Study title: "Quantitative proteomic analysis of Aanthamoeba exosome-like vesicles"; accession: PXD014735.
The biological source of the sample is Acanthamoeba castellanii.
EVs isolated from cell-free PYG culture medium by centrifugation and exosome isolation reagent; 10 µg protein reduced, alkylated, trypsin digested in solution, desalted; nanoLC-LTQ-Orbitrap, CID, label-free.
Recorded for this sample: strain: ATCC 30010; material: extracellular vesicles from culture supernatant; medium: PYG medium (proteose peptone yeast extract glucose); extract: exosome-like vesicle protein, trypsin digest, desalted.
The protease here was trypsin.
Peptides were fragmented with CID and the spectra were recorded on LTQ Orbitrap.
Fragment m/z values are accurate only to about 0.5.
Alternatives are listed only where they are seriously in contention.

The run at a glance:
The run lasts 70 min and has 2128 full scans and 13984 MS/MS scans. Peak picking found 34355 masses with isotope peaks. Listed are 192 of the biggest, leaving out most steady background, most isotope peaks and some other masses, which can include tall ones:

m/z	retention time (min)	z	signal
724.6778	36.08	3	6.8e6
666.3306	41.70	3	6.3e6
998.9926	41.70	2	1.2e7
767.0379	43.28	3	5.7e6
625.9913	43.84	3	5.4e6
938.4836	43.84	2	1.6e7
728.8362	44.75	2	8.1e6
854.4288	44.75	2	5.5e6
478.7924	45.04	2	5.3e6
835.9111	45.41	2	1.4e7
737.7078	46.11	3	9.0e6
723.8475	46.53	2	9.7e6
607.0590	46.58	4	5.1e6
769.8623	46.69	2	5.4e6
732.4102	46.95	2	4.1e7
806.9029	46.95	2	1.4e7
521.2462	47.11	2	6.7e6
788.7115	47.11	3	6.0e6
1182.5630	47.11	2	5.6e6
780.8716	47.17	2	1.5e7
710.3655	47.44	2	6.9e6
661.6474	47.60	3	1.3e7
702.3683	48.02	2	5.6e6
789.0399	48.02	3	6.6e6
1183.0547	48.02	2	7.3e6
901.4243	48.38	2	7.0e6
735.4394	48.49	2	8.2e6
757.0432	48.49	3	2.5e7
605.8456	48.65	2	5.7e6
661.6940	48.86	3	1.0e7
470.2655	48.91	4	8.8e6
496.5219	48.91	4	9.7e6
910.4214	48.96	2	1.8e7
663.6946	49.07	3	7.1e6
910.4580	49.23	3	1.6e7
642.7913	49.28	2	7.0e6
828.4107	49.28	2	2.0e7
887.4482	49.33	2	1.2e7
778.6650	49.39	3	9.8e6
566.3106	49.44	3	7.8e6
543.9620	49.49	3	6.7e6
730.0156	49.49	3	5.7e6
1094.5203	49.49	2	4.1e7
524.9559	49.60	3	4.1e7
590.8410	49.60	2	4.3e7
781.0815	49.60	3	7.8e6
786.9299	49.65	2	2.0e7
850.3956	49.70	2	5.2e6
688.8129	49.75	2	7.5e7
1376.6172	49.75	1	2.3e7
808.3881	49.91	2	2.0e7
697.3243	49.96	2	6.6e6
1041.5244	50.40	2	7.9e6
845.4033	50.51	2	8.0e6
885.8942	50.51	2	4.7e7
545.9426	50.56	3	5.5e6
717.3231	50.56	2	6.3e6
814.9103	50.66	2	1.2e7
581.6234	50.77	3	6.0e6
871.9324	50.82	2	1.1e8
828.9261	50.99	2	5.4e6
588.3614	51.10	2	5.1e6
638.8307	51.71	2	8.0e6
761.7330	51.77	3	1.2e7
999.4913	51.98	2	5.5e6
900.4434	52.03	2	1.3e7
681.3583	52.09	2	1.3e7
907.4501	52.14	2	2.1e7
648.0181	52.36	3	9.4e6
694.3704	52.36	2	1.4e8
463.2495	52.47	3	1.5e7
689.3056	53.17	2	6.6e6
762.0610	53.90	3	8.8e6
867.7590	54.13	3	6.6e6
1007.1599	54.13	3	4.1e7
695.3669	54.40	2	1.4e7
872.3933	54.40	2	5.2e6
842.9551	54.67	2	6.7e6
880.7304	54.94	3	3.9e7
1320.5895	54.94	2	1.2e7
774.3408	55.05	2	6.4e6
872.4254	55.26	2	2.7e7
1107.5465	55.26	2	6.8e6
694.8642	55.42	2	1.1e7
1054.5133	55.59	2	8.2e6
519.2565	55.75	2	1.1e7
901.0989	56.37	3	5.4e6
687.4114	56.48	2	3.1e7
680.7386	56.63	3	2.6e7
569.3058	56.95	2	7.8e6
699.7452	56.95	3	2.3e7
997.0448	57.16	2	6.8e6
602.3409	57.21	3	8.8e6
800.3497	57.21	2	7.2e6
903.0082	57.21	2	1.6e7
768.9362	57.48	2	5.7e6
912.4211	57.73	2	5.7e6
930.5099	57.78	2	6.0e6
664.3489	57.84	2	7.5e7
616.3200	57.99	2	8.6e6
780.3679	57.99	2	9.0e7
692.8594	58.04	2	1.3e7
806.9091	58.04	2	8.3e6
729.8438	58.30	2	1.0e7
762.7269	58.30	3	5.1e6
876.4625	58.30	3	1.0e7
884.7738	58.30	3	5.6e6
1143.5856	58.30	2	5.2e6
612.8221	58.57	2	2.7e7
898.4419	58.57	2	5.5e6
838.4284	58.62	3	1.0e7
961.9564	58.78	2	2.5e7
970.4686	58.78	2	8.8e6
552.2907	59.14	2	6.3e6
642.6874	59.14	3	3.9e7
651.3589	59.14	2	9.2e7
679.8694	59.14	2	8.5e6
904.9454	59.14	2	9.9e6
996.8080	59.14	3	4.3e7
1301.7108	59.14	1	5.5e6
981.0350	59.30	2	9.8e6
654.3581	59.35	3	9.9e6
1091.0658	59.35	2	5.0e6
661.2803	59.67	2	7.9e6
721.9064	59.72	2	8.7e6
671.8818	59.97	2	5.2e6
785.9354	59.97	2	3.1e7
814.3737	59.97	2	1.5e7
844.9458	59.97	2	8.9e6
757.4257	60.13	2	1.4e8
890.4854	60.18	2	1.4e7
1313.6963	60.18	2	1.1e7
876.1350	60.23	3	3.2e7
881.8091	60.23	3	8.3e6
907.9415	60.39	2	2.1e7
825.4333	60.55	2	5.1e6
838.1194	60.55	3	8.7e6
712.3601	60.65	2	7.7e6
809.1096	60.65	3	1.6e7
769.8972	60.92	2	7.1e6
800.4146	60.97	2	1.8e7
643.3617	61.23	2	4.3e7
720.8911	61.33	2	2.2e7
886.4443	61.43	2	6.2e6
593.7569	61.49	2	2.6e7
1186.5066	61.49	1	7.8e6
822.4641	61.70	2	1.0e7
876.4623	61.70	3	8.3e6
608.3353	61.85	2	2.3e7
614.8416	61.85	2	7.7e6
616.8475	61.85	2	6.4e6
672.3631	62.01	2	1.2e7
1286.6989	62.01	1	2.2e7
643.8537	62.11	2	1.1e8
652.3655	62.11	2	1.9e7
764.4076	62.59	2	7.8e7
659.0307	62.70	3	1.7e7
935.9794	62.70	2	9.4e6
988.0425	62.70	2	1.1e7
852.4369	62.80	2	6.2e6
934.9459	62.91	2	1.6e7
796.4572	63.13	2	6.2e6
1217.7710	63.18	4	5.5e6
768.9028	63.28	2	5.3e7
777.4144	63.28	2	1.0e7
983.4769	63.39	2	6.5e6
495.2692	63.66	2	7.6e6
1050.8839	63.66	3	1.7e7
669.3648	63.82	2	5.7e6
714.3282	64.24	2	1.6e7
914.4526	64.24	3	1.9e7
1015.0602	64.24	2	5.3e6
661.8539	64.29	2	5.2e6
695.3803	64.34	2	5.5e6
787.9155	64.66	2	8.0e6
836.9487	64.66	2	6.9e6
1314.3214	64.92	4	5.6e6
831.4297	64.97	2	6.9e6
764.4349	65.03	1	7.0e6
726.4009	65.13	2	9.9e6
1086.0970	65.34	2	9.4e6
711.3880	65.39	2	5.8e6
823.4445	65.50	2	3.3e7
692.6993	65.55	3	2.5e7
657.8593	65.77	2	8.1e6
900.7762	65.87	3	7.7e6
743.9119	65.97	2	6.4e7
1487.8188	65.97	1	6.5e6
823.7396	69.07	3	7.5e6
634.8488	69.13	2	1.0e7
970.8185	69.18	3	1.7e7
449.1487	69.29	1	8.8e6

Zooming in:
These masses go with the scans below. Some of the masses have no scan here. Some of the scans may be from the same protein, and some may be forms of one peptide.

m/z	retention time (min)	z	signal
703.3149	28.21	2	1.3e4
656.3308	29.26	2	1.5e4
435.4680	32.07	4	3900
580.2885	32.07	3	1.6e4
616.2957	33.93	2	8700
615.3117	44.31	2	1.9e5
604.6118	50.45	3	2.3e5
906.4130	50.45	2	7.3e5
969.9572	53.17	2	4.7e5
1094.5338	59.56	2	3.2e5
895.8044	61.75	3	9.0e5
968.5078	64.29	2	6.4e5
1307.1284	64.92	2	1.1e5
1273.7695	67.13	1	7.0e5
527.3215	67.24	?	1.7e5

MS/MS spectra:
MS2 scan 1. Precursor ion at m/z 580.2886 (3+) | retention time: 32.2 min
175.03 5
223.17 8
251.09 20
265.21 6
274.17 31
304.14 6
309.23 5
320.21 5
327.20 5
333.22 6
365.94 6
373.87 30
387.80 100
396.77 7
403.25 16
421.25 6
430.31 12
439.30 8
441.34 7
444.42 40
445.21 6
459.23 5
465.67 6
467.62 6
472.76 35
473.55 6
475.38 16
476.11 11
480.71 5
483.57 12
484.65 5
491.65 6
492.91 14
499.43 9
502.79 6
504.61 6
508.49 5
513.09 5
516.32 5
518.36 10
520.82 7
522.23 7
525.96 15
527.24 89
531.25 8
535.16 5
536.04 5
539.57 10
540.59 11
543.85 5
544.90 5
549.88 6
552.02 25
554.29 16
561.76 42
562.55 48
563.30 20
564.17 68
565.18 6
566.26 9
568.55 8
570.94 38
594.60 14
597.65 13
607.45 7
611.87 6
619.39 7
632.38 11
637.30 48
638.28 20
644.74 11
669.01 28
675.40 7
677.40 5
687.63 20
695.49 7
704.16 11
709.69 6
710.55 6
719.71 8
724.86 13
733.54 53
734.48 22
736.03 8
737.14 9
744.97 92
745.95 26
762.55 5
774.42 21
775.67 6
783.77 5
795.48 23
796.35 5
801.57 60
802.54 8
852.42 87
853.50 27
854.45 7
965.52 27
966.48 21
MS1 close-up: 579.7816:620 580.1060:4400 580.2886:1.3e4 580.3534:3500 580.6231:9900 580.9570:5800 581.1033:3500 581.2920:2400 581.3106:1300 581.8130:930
Best candidate: HLDTVAHLGYNDEVR
Conf.: 99%
Next best: nothing close
Labelled peaks: 274.17 -> y2 +VR | 403.25 -> y3 +E | 518.36 -> y4 +D | 632.38 -> y5 +N | 795.48 -> y6 +Y | 852.42 -> y7 +G | 965.52 -> y8 +L | 552.02 -> y9²⁺ +H | 687.63 -> y12²⁺ +TVA | 744.97 -> y13²⁺ +D | 801.57 -> y14²⁺ +L | 251.09 -> b2 +HL | 566.26 -> b5 +DTV | 774.42 -> b7 +AH | 387.80 -> b7²⁺ | 444.42 -> b8²⁺ +L | 472.76 -> b9²⁺ +G | 554.29 -> b10²⁺ +Y | 669.01 -> b12²⁺ +ND | 733.54 -> b13²⁺ +E | 619.39 -> b6-H2O | 223.17 -> a2 | 439.30 -> a4 | 637.30 -> b6 or y11²⁺ | 796.35 -> y6 isotope | 853.50 -> y7 isotope | 966.48 -> y8 isotope

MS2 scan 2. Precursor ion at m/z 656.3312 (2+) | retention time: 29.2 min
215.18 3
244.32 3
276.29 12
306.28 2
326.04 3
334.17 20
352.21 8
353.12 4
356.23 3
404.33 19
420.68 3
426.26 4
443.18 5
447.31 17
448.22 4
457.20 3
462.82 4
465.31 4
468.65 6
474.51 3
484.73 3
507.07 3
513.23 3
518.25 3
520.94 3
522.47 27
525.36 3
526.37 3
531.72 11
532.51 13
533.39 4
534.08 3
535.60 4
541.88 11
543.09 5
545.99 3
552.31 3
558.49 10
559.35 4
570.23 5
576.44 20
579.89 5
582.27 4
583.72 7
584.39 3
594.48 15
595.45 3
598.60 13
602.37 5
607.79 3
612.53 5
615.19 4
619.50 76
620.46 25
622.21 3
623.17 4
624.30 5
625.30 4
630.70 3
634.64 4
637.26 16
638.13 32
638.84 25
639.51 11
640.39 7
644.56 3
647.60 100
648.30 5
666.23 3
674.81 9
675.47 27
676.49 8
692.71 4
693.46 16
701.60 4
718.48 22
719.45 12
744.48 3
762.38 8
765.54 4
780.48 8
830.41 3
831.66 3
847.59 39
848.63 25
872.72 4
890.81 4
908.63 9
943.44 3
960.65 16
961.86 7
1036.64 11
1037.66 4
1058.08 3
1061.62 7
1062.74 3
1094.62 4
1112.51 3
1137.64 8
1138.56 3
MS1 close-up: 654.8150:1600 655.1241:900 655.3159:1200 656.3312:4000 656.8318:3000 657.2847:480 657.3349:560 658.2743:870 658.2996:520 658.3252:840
Best candidate: SYTIEVSQQTR
Conf.: 99%
Next best: nothing close
Labelled peaks: 276.29 -> y2 +TR | 404.33 -> y3 +Q | 532.51 -> y4 +Q | 619.50 -> y5 +S | 718.48 -> y6 +V | 847.59 -> y7 +E | 960.65 -> y8 +I | 1061.62 -> y9 +T | 531.72 -> y9²⁺ | 352.21 -> b3 +SYT | 465.31 -> b4 +I | 594.48 -> b5 +E | 693.46 -> b6 +V | 780.48 -> b7 +S | 908.63 -> b8 +Q | 1036.64 -> b9 +Q | 1137.64 -> b10 +T | 602.37 -> y5-NH3 | 522.47 -> y9-H2O²⁺ | 334.17 -> b3-H2O | 447.31 -> b4-H2O | 576.44 -> b5-H2O | 675.47 -> b6-H2O | 647.60 -> p-H2O²⁺ | 448.22 -> b4-H2O isotope | 533.39 -> y4 isotope | 595.45 -> b5 isotope | 620.46 -> y5 isotope | 676.49 -> b6-H2O isotope | 719.45 -> y6 isotope | 848.63 -> y7 isotope | 1037.66 -> b9 isotope | 1062.74 -> y9 isotope | 1138.56 -> b10 isotope

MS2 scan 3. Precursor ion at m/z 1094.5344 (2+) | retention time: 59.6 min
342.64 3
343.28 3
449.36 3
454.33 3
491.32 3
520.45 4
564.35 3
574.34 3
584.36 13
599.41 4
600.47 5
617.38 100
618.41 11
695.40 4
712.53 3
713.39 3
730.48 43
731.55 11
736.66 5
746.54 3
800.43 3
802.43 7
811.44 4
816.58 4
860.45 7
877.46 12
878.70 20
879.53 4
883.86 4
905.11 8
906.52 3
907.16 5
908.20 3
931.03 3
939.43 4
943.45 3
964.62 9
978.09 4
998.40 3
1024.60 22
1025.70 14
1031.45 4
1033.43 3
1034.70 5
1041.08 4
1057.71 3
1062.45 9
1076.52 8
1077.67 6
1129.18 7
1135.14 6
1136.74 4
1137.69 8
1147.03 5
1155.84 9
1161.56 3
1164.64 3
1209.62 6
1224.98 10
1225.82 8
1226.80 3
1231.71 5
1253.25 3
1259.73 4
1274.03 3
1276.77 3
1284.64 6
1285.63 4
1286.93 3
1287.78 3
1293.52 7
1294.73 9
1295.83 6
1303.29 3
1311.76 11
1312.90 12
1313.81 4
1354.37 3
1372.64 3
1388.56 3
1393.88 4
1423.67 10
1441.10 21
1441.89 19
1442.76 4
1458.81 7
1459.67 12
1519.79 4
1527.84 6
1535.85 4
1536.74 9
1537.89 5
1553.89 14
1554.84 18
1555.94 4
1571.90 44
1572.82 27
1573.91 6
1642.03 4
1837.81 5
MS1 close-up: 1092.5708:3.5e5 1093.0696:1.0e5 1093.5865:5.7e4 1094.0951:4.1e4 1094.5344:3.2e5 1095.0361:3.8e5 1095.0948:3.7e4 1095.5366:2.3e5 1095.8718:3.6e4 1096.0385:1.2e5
Best candidate: SNSMQSIESSLFFIPASTNK
Conf.: 99%
Next best: nothing close
Labelled peaks: 449.36 -> y4 | 520.45 -> y5 +A | 617.38 -> y6 +P | 730.48 -> y7 +I | 1024.60 -> y9 +FF | 1137.69 -> y10 +L | 1224.98 -> y11 +S | 1441.10 -> y13 +ES | 1553.89 -> y14 +I | 964.62 -> b9 | 1164.64 -> b11 +SL | 1458.81 -> b13 +FF | 1571.90 -> b14 +I | 599.41 -> y6-H2O | 600.47 -> y6-NH3 | 1423.67 -> y13-NH3 | 1535.85 -> y14-H2O | 1536.74 -> y14-NH3 | 1033.43 -> b10-H2O | 1554.84 -> b14-NH3 | 877.46 -> b8 or y8 | 1294.73 -> b12-NH3 or y12-NH3 | 1311.76 -> y12 or b12 | 731.55 -> y7 isotope | 1025.70 -> y9 isotope | 1225.82 -> y11 isotope | 1537.89 -> y14-NH3 isotope | 1555.94 -> b14-NH3 isotope | 1572.82 -> b14 isotope

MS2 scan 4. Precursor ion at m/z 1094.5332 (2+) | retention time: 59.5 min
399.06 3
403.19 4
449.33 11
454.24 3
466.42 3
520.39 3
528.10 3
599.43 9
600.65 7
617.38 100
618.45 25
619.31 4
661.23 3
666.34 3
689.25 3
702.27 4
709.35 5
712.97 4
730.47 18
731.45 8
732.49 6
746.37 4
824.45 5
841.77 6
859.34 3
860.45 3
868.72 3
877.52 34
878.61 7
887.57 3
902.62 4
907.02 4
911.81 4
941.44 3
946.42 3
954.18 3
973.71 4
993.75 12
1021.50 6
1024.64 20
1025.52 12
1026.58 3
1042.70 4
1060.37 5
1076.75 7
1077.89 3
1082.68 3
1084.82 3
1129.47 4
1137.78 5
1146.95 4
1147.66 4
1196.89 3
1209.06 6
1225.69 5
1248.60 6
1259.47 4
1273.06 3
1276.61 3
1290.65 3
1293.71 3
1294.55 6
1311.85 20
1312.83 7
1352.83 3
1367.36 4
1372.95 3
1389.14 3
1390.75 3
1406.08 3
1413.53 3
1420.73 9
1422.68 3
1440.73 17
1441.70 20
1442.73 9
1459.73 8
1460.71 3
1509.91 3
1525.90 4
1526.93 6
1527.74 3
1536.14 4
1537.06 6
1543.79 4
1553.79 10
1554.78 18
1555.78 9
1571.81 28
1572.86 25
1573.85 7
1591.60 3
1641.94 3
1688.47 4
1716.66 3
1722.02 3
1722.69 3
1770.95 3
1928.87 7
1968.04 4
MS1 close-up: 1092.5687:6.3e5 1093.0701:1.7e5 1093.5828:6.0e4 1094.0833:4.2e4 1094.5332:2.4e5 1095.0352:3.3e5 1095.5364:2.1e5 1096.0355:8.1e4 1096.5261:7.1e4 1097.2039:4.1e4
The same precursor as scan 3 and at about the same time. Shared peaks include scan 3's b14, y4, y5, y6, y7, y9 and y10.
Best candidate: SNSMQSIESSLFFIPASTNK
Conf.: 98%
Next best: nothing close
Labelled peaks: 449.33 -> y4 | 520.39 -> y5 +A | 617.38 -> y6 +P | 730.47 -> y7 +I | 877.52 -> y8 +F | 1024.64 -> y9 +F | 1137.78 -> y10 +L | 1311.85 -> y12 +SS | 1571.81 -> b14 | 599.43 -> y6-H2O | 403.19 -> b4-NH3 | 859.34 -> b8-H2O | 860.45 -> b8-NH3 | 946.42 -> b9-H2O | 1147.66 -> b11-NH3 | 1294.55 -> b12-NH3 | 1441.70 -> b13-NH3 | 1554.78 -> b14-NH3 | 1543.79 -> a14 | 1440.73 -> y13 or b13-H2O | 1553.79 -> y14 or b14-H2O | 618.45 -> y6 isotope | 878.61 -> y8 isotope | 1025.52 -> y9 isotope | 1312.83 -> y12 isotope | 1442.73 -> b13-NH3 isotope | 1555.78 -> b14-NH3 isotope | 1572.86 -> b14 isotope

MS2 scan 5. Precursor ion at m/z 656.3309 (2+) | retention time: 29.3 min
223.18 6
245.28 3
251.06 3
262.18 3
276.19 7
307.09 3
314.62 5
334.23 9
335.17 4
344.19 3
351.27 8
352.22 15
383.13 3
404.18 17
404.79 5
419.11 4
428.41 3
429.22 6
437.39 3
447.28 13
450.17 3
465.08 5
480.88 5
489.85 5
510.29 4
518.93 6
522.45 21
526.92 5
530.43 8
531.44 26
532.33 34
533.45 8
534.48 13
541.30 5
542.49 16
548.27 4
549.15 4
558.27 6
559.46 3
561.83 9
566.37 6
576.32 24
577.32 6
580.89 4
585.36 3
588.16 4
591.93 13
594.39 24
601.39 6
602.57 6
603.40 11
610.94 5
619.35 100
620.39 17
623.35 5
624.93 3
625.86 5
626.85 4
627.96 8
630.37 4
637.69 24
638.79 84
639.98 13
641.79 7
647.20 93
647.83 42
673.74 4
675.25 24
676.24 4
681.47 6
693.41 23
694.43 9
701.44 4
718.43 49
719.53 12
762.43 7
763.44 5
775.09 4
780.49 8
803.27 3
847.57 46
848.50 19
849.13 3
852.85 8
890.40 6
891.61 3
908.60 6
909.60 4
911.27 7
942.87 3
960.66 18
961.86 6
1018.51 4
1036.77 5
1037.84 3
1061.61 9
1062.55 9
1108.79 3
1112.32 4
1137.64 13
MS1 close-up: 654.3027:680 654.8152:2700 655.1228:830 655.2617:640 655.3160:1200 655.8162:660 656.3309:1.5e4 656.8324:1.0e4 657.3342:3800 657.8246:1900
Same precursor as scan 2 and at about the same time. Shared peaks include scan 2's y3, y4, y5, y6, y7, y8, y9 and y9²⁺.
Best candidate: SYTIEVSQQTR
Conf.: 99%
Next best: nothing close
Labelled peaks: 276.19 -> y2 +TR | 404.18 -> y3 +Q | 532.33 -> y4 +Q | 619.35 -> y5 +S | 718.43 -> y6 +V | 847.57 -> y7 +E | 960.66 -> y8 +I | 1061.61 -> y9 +T | 531.44 -> y9²⁺ | 352.22 -> b3 +SYT | 594.39 -> b5 +IE | 693.41 -> b6 +V | 780.49 -> b7 +S | 908.60 -> b8 +Q | 1137.64 -> b10 +QT | 601.39 -> y5-H2O | 701.44 -> y6-NH3 | 522.45 -> y9-H2O²⁺ | 334.23 -> b3-H2O | 447.28 -> b4-H2O | 576.32 -> b5-H2O | 762.43 -> b7-H2O | 890.40 -> b8-H2O | 1018.51 -> b9-H2O | 223.18 -> a2 | 437.39 -> a4 | 566.37 -> a5 | 647.20 -> p-H2O²⁺ | 533.45 -> y4 isotope | 577.32 -> b5-H2O isotope | 620.39 -> y5 isotope | 694.43 -> b6 isotope | 719.53 -> y6 isotope | 848.50 -> y7 isotope | 909.60 -> b8 isotope | 961.86 -> y8 isotope

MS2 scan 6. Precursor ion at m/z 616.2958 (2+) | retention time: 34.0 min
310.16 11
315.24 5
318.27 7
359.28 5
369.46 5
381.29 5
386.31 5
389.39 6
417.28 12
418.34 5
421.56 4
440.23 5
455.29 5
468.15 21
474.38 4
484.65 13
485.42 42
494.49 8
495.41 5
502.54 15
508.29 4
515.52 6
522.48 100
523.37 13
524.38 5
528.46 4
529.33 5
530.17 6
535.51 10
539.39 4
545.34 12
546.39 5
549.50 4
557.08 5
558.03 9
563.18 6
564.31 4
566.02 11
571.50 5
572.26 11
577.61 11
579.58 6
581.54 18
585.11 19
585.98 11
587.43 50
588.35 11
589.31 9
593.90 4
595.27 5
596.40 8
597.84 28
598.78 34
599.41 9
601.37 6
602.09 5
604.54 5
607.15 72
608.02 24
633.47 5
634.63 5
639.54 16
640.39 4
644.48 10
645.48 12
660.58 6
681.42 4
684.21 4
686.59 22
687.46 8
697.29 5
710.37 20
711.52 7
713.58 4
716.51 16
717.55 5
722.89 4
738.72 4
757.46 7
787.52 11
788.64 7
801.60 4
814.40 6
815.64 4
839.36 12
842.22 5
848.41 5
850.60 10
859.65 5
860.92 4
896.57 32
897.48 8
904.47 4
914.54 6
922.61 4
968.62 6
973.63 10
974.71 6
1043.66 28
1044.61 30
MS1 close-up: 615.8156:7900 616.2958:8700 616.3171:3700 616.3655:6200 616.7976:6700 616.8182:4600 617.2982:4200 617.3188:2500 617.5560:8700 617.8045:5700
Best candidate: TSFGEESIAYK
Conf.: 99%
Next best: nothing close
Labelled peaks: 310.16 -> y2 +YK | 381.29 -> y3 +A | 494.49 -> y4 +I | 581.54 -> y5 +S | 710.37 -> y6 +E | 839.36 -> y7 +E | 896.57 -> y8 +G | 1043.66 -> y9 +F | 566.02 -> y10²⁺ +S | 922.61 -> b9 | 318.27 -> b3-H2O | 904.47 -> b9-H2O | 522.48 -> b5 or y9²⁺ | 607.15 -> p-H2O²⁺ | 711.52 -> y6 isotope | 897.48 -> y8 isotope

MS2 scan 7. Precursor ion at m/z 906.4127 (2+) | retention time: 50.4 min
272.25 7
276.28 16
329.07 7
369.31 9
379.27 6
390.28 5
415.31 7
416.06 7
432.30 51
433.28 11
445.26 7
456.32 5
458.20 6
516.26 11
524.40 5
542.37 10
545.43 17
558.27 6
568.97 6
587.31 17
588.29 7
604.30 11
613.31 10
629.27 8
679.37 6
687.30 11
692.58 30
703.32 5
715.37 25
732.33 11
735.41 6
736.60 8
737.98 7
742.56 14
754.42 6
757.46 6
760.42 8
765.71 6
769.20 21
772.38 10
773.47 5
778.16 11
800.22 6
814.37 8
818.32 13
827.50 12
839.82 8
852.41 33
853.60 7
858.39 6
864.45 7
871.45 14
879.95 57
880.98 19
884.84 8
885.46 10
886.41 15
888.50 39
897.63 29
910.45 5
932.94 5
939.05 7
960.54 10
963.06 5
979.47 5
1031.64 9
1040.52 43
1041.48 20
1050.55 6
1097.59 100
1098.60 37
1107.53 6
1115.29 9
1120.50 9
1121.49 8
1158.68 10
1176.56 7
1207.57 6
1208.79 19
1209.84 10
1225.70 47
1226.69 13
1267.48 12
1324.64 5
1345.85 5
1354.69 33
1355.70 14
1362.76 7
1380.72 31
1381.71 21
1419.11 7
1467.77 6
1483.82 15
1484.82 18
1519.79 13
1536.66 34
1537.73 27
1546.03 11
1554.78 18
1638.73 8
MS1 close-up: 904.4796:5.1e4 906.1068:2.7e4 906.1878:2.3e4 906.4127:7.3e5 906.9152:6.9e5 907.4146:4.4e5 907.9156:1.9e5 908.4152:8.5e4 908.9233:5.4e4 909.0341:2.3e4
Best candidate: AWAEEQGMGC(+57.02)FLGVTR
Conf.: 99%
Next best: nothing close
Labelled peaks: 276.28 -> y2 +TR | 432.30 -> y4 +GV | 545.43 -> y5 +L | 692.58 -> y6 +F | 852.41 -> y7 +C(+57.02) | 1040.52 -> y9 +MG | 1097.59 -> y10 +G | 1225.70 -> y11 +Q | 613.31 -> y11²⁺ | 1354.69 -> y12 +E | 1483.82 -> y13 +E | 742.56 -> y13²⁺ | 1554.78 -> y14 +A | 778.16 -> y14²⁺ | 458.20 -> b4 | 587.31 -> b5 +E | 715.37 -> b6 +Q | 772.38 -> b7 +G | 960.54 -> b9 +MG | 1120.50 -> b10 +C(+57.02) | 1267.48 -> b11 +F | 1380.72 -> b12 +L | 1536.66 -> b14 +GV | 415.31 -> y4-NH3 | 1207.57 -> y11-H2O | 754.42 -> b7-H2O | 885.46 -> b8-H2O | 886.41 -> b8-NH3 | 1362.76 -> b12-H2O | 1519.79 -> b14-NH3 | 687.30 -> a6 | 897.63 -> p-H2O²⁺ | 433.28 -> y4 isotope | 588.29 -> b5 isotope | 773.47 -> b7 isotope | 853.60 -> y7 isotope | 1041.48 -> y9 isotope | 1098.60 -> y10 isotope | 1226.69 -> y11 isotope | 1355.70 -> y12 isotope | 1381.71 -> b12 isotope

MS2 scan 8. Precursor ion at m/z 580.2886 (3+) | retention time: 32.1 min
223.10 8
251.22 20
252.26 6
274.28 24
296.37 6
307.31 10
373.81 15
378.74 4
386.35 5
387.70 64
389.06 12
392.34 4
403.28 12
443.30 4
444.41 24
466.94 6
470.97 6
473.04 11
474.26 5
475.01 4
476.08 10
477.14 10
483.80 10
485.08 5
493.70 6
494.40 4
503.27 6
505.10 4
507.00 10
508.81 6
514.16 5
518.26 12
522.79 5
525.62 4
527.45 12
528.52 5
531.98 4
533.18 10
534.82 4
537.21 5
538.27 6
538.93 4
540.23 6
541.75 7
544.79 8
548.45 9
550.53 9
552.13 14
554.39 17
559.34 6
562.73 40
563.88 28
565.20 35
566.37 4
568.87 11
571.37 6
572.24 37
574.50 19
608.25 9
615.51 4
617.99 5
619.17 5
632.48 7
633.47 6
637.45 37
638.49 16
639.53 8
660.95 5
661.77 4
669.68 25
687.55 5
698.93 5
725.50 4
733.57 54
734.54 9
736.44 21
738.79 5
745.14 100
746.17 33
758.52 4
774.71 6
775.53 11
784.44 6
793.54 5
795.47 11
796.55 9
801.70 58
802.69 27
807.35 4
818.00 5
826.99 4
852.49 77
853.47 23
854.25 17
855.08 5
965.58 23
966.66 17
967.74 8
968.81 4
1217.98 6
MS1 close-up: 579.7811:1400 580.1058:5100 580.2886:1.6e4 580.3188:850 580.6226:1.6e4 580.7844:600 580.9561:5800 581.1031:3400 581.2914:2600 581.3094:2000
Same precursor as scan 1 and at about the same time. Recurring here: scan 1's y5, y6, y7, y8, y9²⁺, y12²⁺, y13²⁺ and y14²⁺.
Best candidate: HLDTVAHLGYNDEVR
Conf.: 99%
Next best: nothing close
Labelled peaks: 274.28 -> y2 +VR | 403.28 -> y3 +E | 518.26 -> y4 +D | 632.48 -> y5 +N | 795.47 -> y6 +Y | 852.49 -> y7 +G | 965.58 -> y8 +L | 552.13 -> y9²⁺ +H | 687.55 -> y12²⁺ +TVA | 745.14 -> y13²⁺ +D | 801.70 -> y14²⁺ +L | 251.22 -> b2 +HL | 637.45 -> b6 | 387.70 -> b7²⁺ +H | 444.41 -> b8²⁺ +L | 473.04 -> b9²⁺ +G | 554.39 -> b10²⁺ +Y | 733.57 -> b13²⁺ +NDE | 548.45 -> b5-H2O | 574.50 -> p-H2O³⁺ | 638.49 -> b6 isotope | 853.47 -> y7 isotope | 966.66 -> y8 isotope

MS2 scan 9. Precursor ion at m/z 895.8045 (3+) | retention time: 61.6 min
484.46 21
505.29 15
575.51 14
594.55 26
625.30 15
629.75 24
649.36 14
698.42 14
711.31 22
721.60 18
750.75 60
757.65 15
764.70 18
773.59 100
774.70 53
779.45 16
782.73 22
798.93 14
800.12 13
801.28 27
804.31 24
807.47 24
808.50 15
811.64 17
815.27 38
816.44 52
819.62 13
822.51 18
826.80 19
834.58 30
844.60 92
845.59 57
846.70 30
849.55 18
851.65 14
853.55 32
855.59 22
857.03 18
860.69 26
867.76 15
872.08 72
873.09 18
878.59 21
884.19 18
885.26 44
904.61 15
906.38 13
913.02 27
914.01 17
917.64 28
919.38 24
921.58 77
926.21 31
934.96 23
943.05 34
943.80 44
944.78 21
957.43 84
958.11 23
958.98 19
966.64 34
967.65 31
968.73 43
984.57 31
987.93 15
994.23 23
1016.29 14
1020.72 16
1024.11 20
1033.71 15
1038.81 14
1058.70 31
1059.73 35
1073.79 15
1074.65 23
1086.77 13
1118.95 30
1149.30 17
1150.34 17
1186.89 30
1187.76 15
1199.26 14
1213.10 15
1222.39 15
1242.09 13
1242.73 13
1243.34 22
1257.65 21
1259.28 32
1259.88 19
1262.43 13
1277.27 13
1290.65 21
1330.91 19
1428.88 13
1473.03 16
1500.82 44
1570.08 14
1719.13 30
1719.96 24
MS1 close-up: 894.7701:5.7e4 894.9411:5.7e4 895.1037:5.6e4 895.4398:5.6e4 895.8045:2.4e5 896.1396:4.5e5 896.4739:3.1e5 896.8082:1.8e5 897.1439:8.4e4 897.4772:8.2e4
Best candidate: FLEIHYNPLGDEAQDVAPIIFVGK
Conf.: 90%
Next best: nothing close
Labelled peaks: 773.59 -> y7 | 844.60 -> y8 +A | 943.80 -> y9 +V | 1058.70 -> y10 +D | 1186.89 -> y11 +Q | 629.75 -> y12²⁺ +A | 885.26 -> y17²⁺ | 917.64 -> b7 | 1428.88 -> b12 | 750.75 -> b13²⁺ +A | 872.08 -> b15²⁺ +QD | 921.58 -> b16²⁺ +V | 957.43 -> b17²⁺ +A | 1118.95 -> b20²⁺ +PII | 774.70 -> y7 isotope | 845.59 -> y8 isotope | 944.78 -> y9 isotope | 1187.76 -> y11 isotope

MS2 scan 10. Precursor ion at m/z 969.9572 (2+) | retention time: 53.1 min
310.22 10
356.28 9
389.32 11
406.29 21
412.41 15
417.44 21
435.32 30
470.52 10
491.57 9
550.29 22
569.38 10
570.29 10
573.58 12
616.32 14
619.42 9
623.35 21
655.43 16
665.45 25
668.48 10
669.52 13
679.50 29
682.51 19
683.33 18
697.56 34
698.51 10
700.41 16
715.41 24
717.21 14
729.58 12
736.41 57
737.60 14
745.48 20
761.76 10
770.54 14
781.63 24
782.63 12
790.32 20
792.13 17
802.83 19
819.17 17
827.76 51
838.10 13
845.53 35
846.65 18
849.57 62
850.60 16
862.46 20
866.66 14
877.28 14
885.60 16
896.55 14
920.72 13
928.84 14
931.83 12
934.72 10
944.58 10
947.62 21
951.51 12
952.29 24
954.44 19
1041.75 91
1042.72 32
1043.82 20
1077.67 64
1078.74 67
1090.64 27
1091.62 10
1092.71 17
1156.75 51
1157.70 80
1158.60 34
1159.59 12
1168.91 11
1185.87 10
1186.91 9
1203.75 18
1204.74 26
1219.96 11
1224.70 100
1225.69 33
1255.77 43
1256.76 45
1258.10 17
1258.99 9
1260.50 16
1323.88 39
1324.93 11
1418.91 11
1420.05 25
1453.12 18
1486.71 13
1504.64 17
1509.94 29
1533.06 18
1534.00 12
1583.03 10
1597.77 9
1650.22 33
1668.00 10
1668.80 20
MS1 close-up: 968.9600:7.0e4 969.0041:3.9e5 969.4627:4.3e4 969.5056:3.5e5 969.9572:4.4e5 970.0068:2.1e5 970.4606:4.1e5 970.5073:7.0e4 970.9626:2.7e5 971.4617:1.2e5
Best candidate: GEVGSGEVFLDLGEDYPR
Conf.: 99%
Next best: nothing close
Labelled peaks: 435.32 -> y3 +YPR | 550.29 -> y4 +D | 679.50 -> y5 +E | 736.41 -> y6 +G | 849.57 -> y7 +L | 1077.67 -> y9 +LD | 1224.70 -> y10 +F | 1323.88 -> y11 +V | 1509.94 -> y13 +GE | 827.76 -> y15²⁺ +GS | 877.28 -> y16²⁺ +V | 616.32 -> b7 | 715.41 -> b8 +V | 862.46 -> b9 +F | 1090.64 -> b11 +LD | 1203.75 -> b12 +L | 1504.64 -> b15 +GED | 1668.00 -> b16 +Y | 417.44 -> y3-H2O | 412.41 -> b5-H2O | 697.56 -> b8-H2O | 947.62 -> y8-NH3 or a10 | 698.51 -> b8-H2O isotope | 737.60 -> y6 isotope | 850.60 -> y7 isotope | 1091.62 -> b11 isotope | 1225.69 -> y10 isotope | 1324.93 -> y11 isotope

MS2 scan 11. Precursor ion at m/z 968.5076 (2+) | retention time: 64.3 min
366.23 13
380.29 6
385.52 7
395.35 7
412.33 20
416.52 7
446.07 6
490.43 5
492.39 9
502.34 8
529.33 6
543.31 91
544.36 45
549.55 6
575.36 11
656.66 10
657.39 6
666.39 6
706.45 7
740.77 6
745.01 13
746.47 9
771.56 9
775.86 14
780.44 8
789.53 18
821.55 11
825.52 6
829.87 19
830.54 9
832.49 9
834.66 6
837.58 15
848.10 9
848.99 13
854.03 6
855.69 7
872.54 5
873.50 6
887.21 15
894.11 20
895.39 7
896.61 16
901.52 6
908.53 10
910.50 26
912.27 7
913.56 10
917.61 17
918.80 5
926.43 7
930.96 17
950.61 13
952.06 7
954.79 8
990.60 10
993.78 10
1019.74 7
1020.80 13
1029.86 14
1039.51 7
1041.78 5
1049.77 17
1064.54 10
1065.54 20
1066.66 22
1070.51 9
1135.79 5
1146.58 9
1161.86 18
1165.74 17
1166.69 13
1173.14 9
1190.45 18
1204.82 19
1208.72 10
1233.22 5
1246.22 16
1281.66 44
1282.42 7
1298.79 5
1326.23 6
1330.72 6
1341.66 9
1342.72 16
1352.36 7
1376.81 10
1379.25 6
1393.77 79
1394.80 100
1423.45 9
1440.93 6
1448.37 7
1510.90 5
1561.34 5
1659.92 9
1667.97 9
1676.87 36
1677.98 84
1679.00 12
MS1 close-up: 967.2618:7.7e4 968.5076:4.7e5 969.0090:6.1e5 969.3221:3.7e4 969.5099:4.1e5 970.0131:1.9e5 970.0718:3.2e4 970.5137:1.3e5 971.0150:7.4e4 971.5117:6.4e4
Best candidate: VIGVESFGQFTDLPSVQL
Conf.: 99%
Next best: nothing close
Labelled peaks: 543.31 -> y5 | 656.66 -> y6 +L | 771.56 -> y7 +D | 872.54 -> y8 +T | 1019.74 -> y9 +F | 1204.82 -> y11 +GQ | 789.53 -> b8 | 917.61 -> b9 +Q | 1064.54 -> b10 +F | 1165.74 -> b11 +T | 1393.77 -> b13 +DL | 1676.87 -> b16 +PSV | 855.69 -> y8-NH3 | 1376.81 -> b13-NH3 | 1659.92 -> b16-NH3 | 918.80 -> b9 isotope | 1166.69 -> b11 isotope

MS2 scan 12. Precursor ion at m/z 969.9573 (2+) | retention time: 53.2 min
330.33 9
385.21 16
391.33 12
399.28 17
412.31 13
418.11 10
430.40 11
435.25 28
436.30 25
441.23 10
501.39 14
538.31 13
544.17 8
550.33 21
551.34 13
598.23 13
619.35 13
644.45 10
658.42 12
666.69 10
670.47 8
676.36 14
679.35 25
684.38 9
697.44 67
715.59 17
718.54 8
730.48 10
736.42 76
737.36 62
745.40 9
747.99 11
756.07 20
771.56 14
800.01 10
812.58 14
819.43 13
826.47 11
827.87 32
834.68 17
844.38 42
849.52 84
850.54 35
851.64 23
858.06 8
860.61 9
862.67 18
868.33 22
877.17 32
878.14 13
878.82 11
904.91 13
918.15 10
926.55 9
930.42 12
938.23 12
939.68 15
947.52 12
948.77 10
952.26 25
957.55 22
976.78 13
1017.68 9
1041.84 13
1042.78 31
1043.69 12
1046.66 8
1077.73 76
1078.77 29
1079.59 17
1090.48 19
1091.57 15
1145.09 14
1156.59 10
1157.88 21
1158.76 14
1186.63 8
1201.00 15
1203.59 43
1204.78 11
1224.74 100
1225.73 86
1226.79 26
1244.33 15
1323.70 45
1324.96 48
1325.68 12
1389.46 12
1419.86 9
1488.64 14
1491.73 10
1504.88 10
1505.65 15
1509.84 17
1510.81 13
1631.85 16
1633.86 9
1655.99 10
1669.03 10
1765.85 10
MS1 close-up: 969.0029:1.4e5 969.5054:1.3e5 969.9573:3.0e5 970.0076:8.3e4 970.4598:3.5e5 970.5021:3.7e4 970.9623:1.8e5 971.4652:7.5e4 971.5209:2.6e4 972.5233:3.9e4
The same precursor as scan 10 and at about the same time. The peaks in common include scan 10's y6, y7, y9, y10, y11, y13, y15²⁺ and y16²⁺.
Best candidate: GEVGSGEVFLDLGEDYPR
Conf.: 99%
Next best: nothing close
Labelled peaks: 435.25 -> y3 +YPR | 550.33 -> y4 +D | 679.35 -> y5 +E | 736.42 -> y6 +G | 849.52 -> y7 +L | 1077.73 -> y9 +LD | 1224.74 -> y10 +F | 1323.70 -> y11 +V | 1509.84 -> y13 +GE | 827.87 -> y15²⁺ +GS | 877.17 -> y16²⁺ +V | 430.40 -> b5 | 1090.48 -> b11 | 1203.59 -> b12 +L | 1504.88 -> b15 +GED | 1491.73 -> y13-H2O | 412.31 -> b5-H2O | 598.23 -> b7-H2O | 697.44 -> b8-H2O | 844.38 -> b9-H2O | 957.55 -> b10-H2O | 947.52 -> y8-NH3 or a10 | 850.54 -> y7 isotope | 1078.77 -> y9 isotope | 1091.57 -> b11 isotope | 1204.78 -> b12 isotope | 1225.73 -> y10 isotope | 1510.81 -> y13 isotope

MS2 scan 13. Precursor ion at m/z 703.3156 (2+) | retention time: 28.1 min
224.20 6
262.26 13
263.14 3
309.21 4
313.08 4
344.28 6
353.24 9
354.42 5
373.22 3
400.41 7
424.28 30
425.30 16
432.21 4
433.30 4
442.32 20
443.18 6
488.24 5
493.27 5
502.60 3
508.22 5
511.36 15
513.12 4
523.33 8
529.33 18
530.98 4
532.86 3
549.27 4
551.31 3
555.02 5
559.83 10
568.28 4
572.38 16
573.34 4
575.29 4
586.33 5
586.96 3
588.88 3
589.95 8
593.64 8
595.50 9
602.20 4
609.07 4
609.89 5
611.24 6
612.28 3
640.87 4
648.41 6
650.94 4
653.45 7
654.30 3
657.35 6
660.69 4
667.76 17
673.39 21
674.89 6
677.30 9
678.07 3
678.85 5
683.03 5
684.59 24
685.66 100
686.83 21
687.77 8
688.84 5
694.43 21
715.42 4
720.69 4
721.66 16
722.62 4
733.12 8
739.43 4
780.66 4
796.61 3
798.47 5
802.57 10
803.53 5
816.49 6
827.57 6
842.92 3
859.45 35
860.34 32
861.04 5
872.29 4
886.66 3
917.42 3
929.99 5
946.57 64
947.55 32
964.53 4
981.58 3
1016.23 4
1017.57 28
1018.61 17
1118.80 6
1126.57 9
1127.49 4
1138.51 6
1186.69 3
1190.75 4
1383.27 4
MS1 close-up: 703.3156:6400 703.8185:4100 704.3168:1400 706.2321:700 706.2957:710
Best candidate: ESATASGETFYSR
Conf.: 99%
Next best: nothing close
Labelled peaks: 262.26 -> y2 +SR | 425.30 -> y3 +Y | 572.38 -> y4 +F | 673.39 -> y5 +T | 802.57 -> y6 +E | 859.45 -> y7 +G | 946.57 -> y8 +S | 1017.57 -> y9 +A | 559.83 -> y10²⁺ +T | 595.50 -> y11²⁺ +A | 981.58 -> b10 | 442.32 -> b5-H2O | 529.33 -> b6-H2O | 586.33 -> b7-H2O | 715.42 -> b8-H2O | 816.49 -> b9-H2O | 1126.57 -> b11-H2O | 432.21 -> a5 | 694.43 -> p-H2O²⁺ | 443.18 -> b5-H2O isotope | 573.34 -> y4 isotope | 803.53 -> y6 isotope | 947.55 -> y8 isotope | 1018.61 -> y9 isotope | 1127.49 -> b11-H2O isotope

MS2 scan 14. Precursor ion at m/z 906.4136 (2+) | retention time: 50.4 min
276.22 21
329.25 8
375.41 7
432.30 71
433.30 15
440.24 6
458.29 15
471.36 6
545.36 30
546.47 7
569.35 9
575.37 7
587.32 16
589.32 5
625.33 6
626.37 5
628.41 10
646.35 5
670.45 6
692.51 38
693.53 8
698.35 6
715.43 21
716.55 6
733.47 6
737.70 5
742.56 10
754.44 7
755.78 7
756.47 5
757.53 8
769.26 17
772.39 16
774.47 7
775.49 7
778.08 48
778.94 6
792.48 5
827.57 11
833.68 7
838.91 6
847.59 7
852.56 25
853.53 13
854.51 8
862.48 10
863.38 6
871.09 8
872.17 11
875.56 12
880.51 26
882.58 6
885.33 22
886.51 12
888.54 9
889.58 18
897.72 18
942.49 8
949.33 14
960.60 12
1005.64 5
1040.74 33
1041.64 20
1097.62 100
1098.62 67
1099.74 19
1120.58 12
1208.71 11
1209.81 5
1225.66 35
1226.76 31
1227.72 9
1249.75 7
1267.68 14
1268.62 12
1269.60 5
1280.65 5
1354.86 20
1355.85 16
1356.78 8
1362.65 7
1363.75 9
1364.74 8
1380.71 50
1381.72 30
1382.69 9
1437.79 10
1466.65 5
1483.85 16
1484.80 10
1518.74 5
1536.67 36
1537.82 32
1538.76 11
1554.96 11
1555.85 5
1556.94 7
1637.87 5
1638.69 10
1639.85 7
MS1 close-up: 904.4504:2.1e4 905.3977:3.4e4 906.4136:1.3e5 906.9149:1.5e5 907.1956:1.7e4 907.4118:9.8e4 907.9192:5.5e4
The same precursor as scan 7 and at about the same time. Shared peaks include scan 7's y7, y9, y10, y11, y12, y13, y13²⁺ and y14²⁺.
Best candidate: AWAEEQGMGC(+57.02)FLGVTR
Conf.: 99%
Next best: nothing close
Labelled peaks: 276.22 -> y2 +TR | 375.41 -> y3 +V | 432.30 -> y4 +G | 545.36 -> y5 +L | 692.51 -> y6 +F | 852.56 -> y7 +C(+57.02) | 1040.74 -> y9 +MG | 1097.62 -> y10 +G | 1225.66 -> y11 +Q | 1354.86 -> y12 +E | 1483.85 -> y13 +E | 742.56 -> y13²⁺ | 778.08 -> y14²⁺ +A | 871.09 -> y15²⁺ +W | 329.25 -> b3 +AWA | 458.29 -> b4 +E | 587.32 -> b5 +E | 715.43 -> b6 +Q | 772.39 -> b7 +G | 960.60 -> b9 +MG | 1120.58 -> b10 +C(+57.02) | 1267.68 -> b11 +F | 1380.71 -> b12 +L | 1437.79 -> b13 +G | 1536.67 -> b14 +V | 1637.87 -> b15 +T | 1208.71 -> y11-NH3 | 1466.65 -> y13-NH3 | 440.24 -> b4-H2O | 569.35 -> b5-H2O | 698.35 -> b6-NH3 | 754.44 -> b7-H2O | 942.49 -> b9-H2O | 1362.65 -> b12-H2O | 1518.74 -> b14-H2O | 897.72 -> p-H2O²⁺ | 433.30 -> y4 isotope | 546.47 -> y5 isotope | 693.53 -> y6 isotope | 716.55 -> b6 isotope | 853.53 -> y7 isotope | 1041.64 -> y9 isotope | 1098.62 -> y10 isotope | 1209.81 -> y11-NH3 isotope | 1226.76 -> y11 isotope | 1268.62 -> b11 isotope | 1355.85 -> y12 isotope | 1381.72 -> b12 isotope | 1484.80 -> y13 isotope | 1537.82 -> b14 isotope

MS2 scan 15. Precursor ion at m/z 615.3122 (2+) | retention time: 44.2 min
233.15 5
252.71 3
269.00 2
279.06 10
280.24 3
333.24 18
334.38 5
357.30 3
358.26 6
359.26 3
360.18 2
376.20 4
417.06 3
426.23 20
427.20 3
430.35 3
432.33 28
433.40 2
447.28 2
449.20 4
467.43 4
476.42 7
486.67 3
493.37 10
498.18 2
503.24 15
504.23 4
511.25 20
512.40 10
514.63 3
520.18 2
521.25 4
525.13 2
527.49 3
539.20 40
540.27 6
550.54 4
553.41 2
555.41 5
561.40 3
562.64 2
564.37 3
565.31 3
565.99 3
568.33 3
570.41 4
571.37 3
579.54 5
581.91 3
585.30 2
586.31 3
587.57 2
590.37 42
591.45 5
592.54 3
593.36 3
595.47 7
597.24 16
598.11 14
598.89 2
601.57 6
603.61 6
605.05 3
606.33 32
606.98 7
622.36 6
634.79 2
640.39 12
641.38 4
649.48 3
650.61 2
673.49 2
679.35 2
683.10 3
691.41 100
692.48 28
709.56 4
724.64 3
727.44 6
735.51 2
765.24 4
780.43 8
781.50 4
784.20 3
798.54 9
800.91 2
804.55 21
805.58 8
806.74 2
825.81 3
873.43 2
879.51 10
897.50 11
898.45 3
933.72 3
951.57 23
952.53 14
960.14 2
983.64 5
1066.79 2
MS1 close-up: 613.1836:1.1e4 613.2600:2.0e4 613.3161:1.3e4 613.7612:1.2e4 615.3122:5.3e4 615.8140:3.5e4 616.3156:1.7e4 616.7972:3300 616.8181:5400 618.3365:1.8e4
Best candidate: YDFITSAVSAR
Conf.: 99%
Next best: nothing close
Labelled peaks: 333.24 -> y3 +SAR | 432.33 -> y4 +V | 503.24 -> y5 +A | 590.37 -> y6 +S | 691.41 -> y7 +T | 804.55 -> y8 +I | 951.57 -> y9 +F | 279.06 -> b2 +YD | 426.23 -> b3 +F | 539.20 -> b4 +I | 640.39 -> b5 +T | 727.44 -> b6 +S | 798.54 -> b7 +A | 897.50 -> b8 +V | 673.49 -> y7-H2O | 521.25 -> b4-H2O | 622.36 -> b5-H2O | 780.43 -> b7-H2O | 879.51 -> b8-H2O | 511.25 -> a4 | 606.33 -> p-H2O²⁺ | 427.20 -> b3 isotope | 433.40 -> y4 isotope | 504.23 -> y5 isotope | 540.27 -> b4 isotope | 591.45 -> y6 isotope | 641.38 -> b5 isotope | 692.48 -> y7 isotope | 781.50 -> b7-H2O isotope | 805.58 -> y8 isotope | 898.45 -> b8 isotope | 952.53 -> y9 isotope

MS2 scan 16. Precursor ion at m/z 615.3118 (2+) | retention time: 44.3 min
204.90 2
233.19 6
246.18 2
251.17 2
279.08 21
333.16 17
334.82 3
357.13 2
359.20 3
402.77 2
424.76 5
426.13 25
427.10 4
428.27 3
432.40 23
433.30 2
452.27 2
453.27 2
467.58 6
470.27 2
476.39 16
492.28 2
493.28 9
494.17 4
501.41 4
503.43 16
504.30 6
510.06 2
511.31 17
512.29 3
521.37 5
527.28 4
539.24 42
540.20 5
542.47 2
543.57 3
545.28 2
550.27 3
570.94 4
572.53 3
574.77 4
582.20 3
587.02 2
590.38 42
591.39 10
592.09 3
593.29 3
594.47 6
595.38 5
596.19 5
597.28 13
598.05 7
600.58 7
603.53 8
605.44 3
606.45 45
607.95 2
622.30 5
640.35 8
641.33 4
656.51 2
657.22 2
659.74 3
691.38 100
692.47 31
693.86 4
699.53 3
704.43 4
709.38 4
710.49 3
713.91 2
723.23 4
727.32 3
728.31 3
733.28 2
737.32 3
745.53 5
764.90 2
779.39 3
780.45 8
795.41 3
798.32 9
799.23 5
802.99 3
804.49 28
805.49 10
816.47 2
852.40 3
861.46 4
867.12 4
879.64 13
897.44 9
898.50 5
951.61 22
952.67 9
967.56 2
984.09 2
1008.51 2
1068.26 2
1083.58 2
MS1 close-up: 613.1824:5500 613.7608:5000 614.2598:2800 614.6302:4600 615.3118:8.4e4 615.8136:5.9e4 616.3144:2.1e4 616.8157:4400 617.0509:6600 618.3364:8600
The same precursor as scan 15 and at about the same time. Shared peaks include scan 15's b8, y3, y4, y5, y6, y7, y8 and y9.
Best candidate: YDFITSAVSAR
Conf.: 99%
Next best: nothing close
Labelled peaks: 246.18 -> y2 +AR | 333.16 -> y3 +S | 432.40 -> y4 +V | 503.43 -> y5 +A | 590.38 -> y6 +S | 691.38 -> y7 +T | 804.49 -> y8 +I | 951.61 -> y9 +F | 476.39 -> y9²⁺ | 279.08 -> b2 +YD | 426.13 -> b3 +F | 539.24 -> b4 +I | 640.35 -> b5 +T | 727.32 -> b6 +S | 798.32 -> b7 +A | 897.44 -> b8 +V | 622.30 -> b5-H2O | 709.38 -> b6-H2O | 780.45 -> b7-H2O | 511.31 -> a4 | 606.45 -> p-H2O²⁺ | 427.10 -> b3 isotope | 433.30 -> y4 isotope | 504.30 -> y5 isotope | 540.20 -> b4 isotope | 591.39 -> y6 isotope | 641.33 -> b5 isotope | 692.47 -> y7 isotope | 710.49 -> b6-H2O isotope | 799.23 -> b7 isotope | 805.49 -> y8 isotope | 898.50 -> b8 isotope | 952.67 -> y9 isotope

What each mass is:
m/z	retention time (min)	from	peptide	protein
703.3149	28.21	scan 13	ESATASGETFYSR	Laminin egflike (Domains iii and v) domain containing protein (L8GPZ0)
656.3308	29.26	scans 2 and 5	SYTIEVSQQTR	Laminin egflike (Domains iii and v) domain containing protein (L8GPZ0)
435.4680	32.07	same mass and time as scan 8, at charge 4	HLDTVAHLGYNDEVR	Laminin egflike (Domains iii and v) domain containing protein (L8GPZ0)
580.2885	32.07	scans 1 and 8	HLDTVAHLGYNDEVR	Laminin egflike (Domains iii and v) domain containing protein (L8GPZ0)
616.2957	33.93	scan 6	TSFGEESIAYK	Laminin egflike (Domains iii and v) domain containing protein (L8GPZ0)
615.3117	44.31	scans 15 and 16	YDFITSAVSAR	Laminin egflike (Domains iii and v) domain containing protein (L8GPZ0)
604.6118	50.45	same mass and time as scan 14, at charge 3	AWAEEQGMGC(+57.02)FLGVTR	Leucine aminopeptidase 3, putative (L8GY57)
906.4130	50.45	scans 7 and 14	AWAEEQGMGC(+57.02)FLGVTR	Leucine aminopeptidase 3, putative (L8GY57)
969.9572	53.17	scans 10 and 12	GEVGSGEVFLDLGEDYPR	Leucine aminopeptidase 3, putative (L8GY57)
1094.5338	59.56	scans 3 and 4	SNSMQSIESSLFFIPASTNK	Laminin egflike (Domains iii and v) domain containing protein (L8GPZ0)
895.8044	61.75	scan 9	FLEIHYNPLGDEAQDVAPIIFVGK	Leucine aminopeptidase 3, putative (L8GY57)
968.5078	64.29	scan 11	VIGVESFGQFTDLPSVQL	Leucine aminopeptidase 3, putative (L8GY57)
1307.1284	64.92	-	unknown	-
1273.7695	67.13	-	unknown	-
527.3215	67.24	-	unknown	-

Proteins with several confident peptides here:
- Scans 1, 2, 3, 4, 5, 6, 8, 13, 15 and 16: 6 peptides of Laminin egflike (Domains iii and v) domain containing protein (ACA1_390170, L8GPZ0). These scans cover residues 214-224, 323-333, 338-350, 497-516, 943-957 and 1413-1423 of its 1737 residues.
- Scans 7, 9, 10, 11, 12 and 14: 4 peptides of Leucine aminopeptidase 3, putative (ACA1_369160, L8GY57). These scans cover residues 41-58, 109-126, 219-234 and 242-265 of its 499 residues.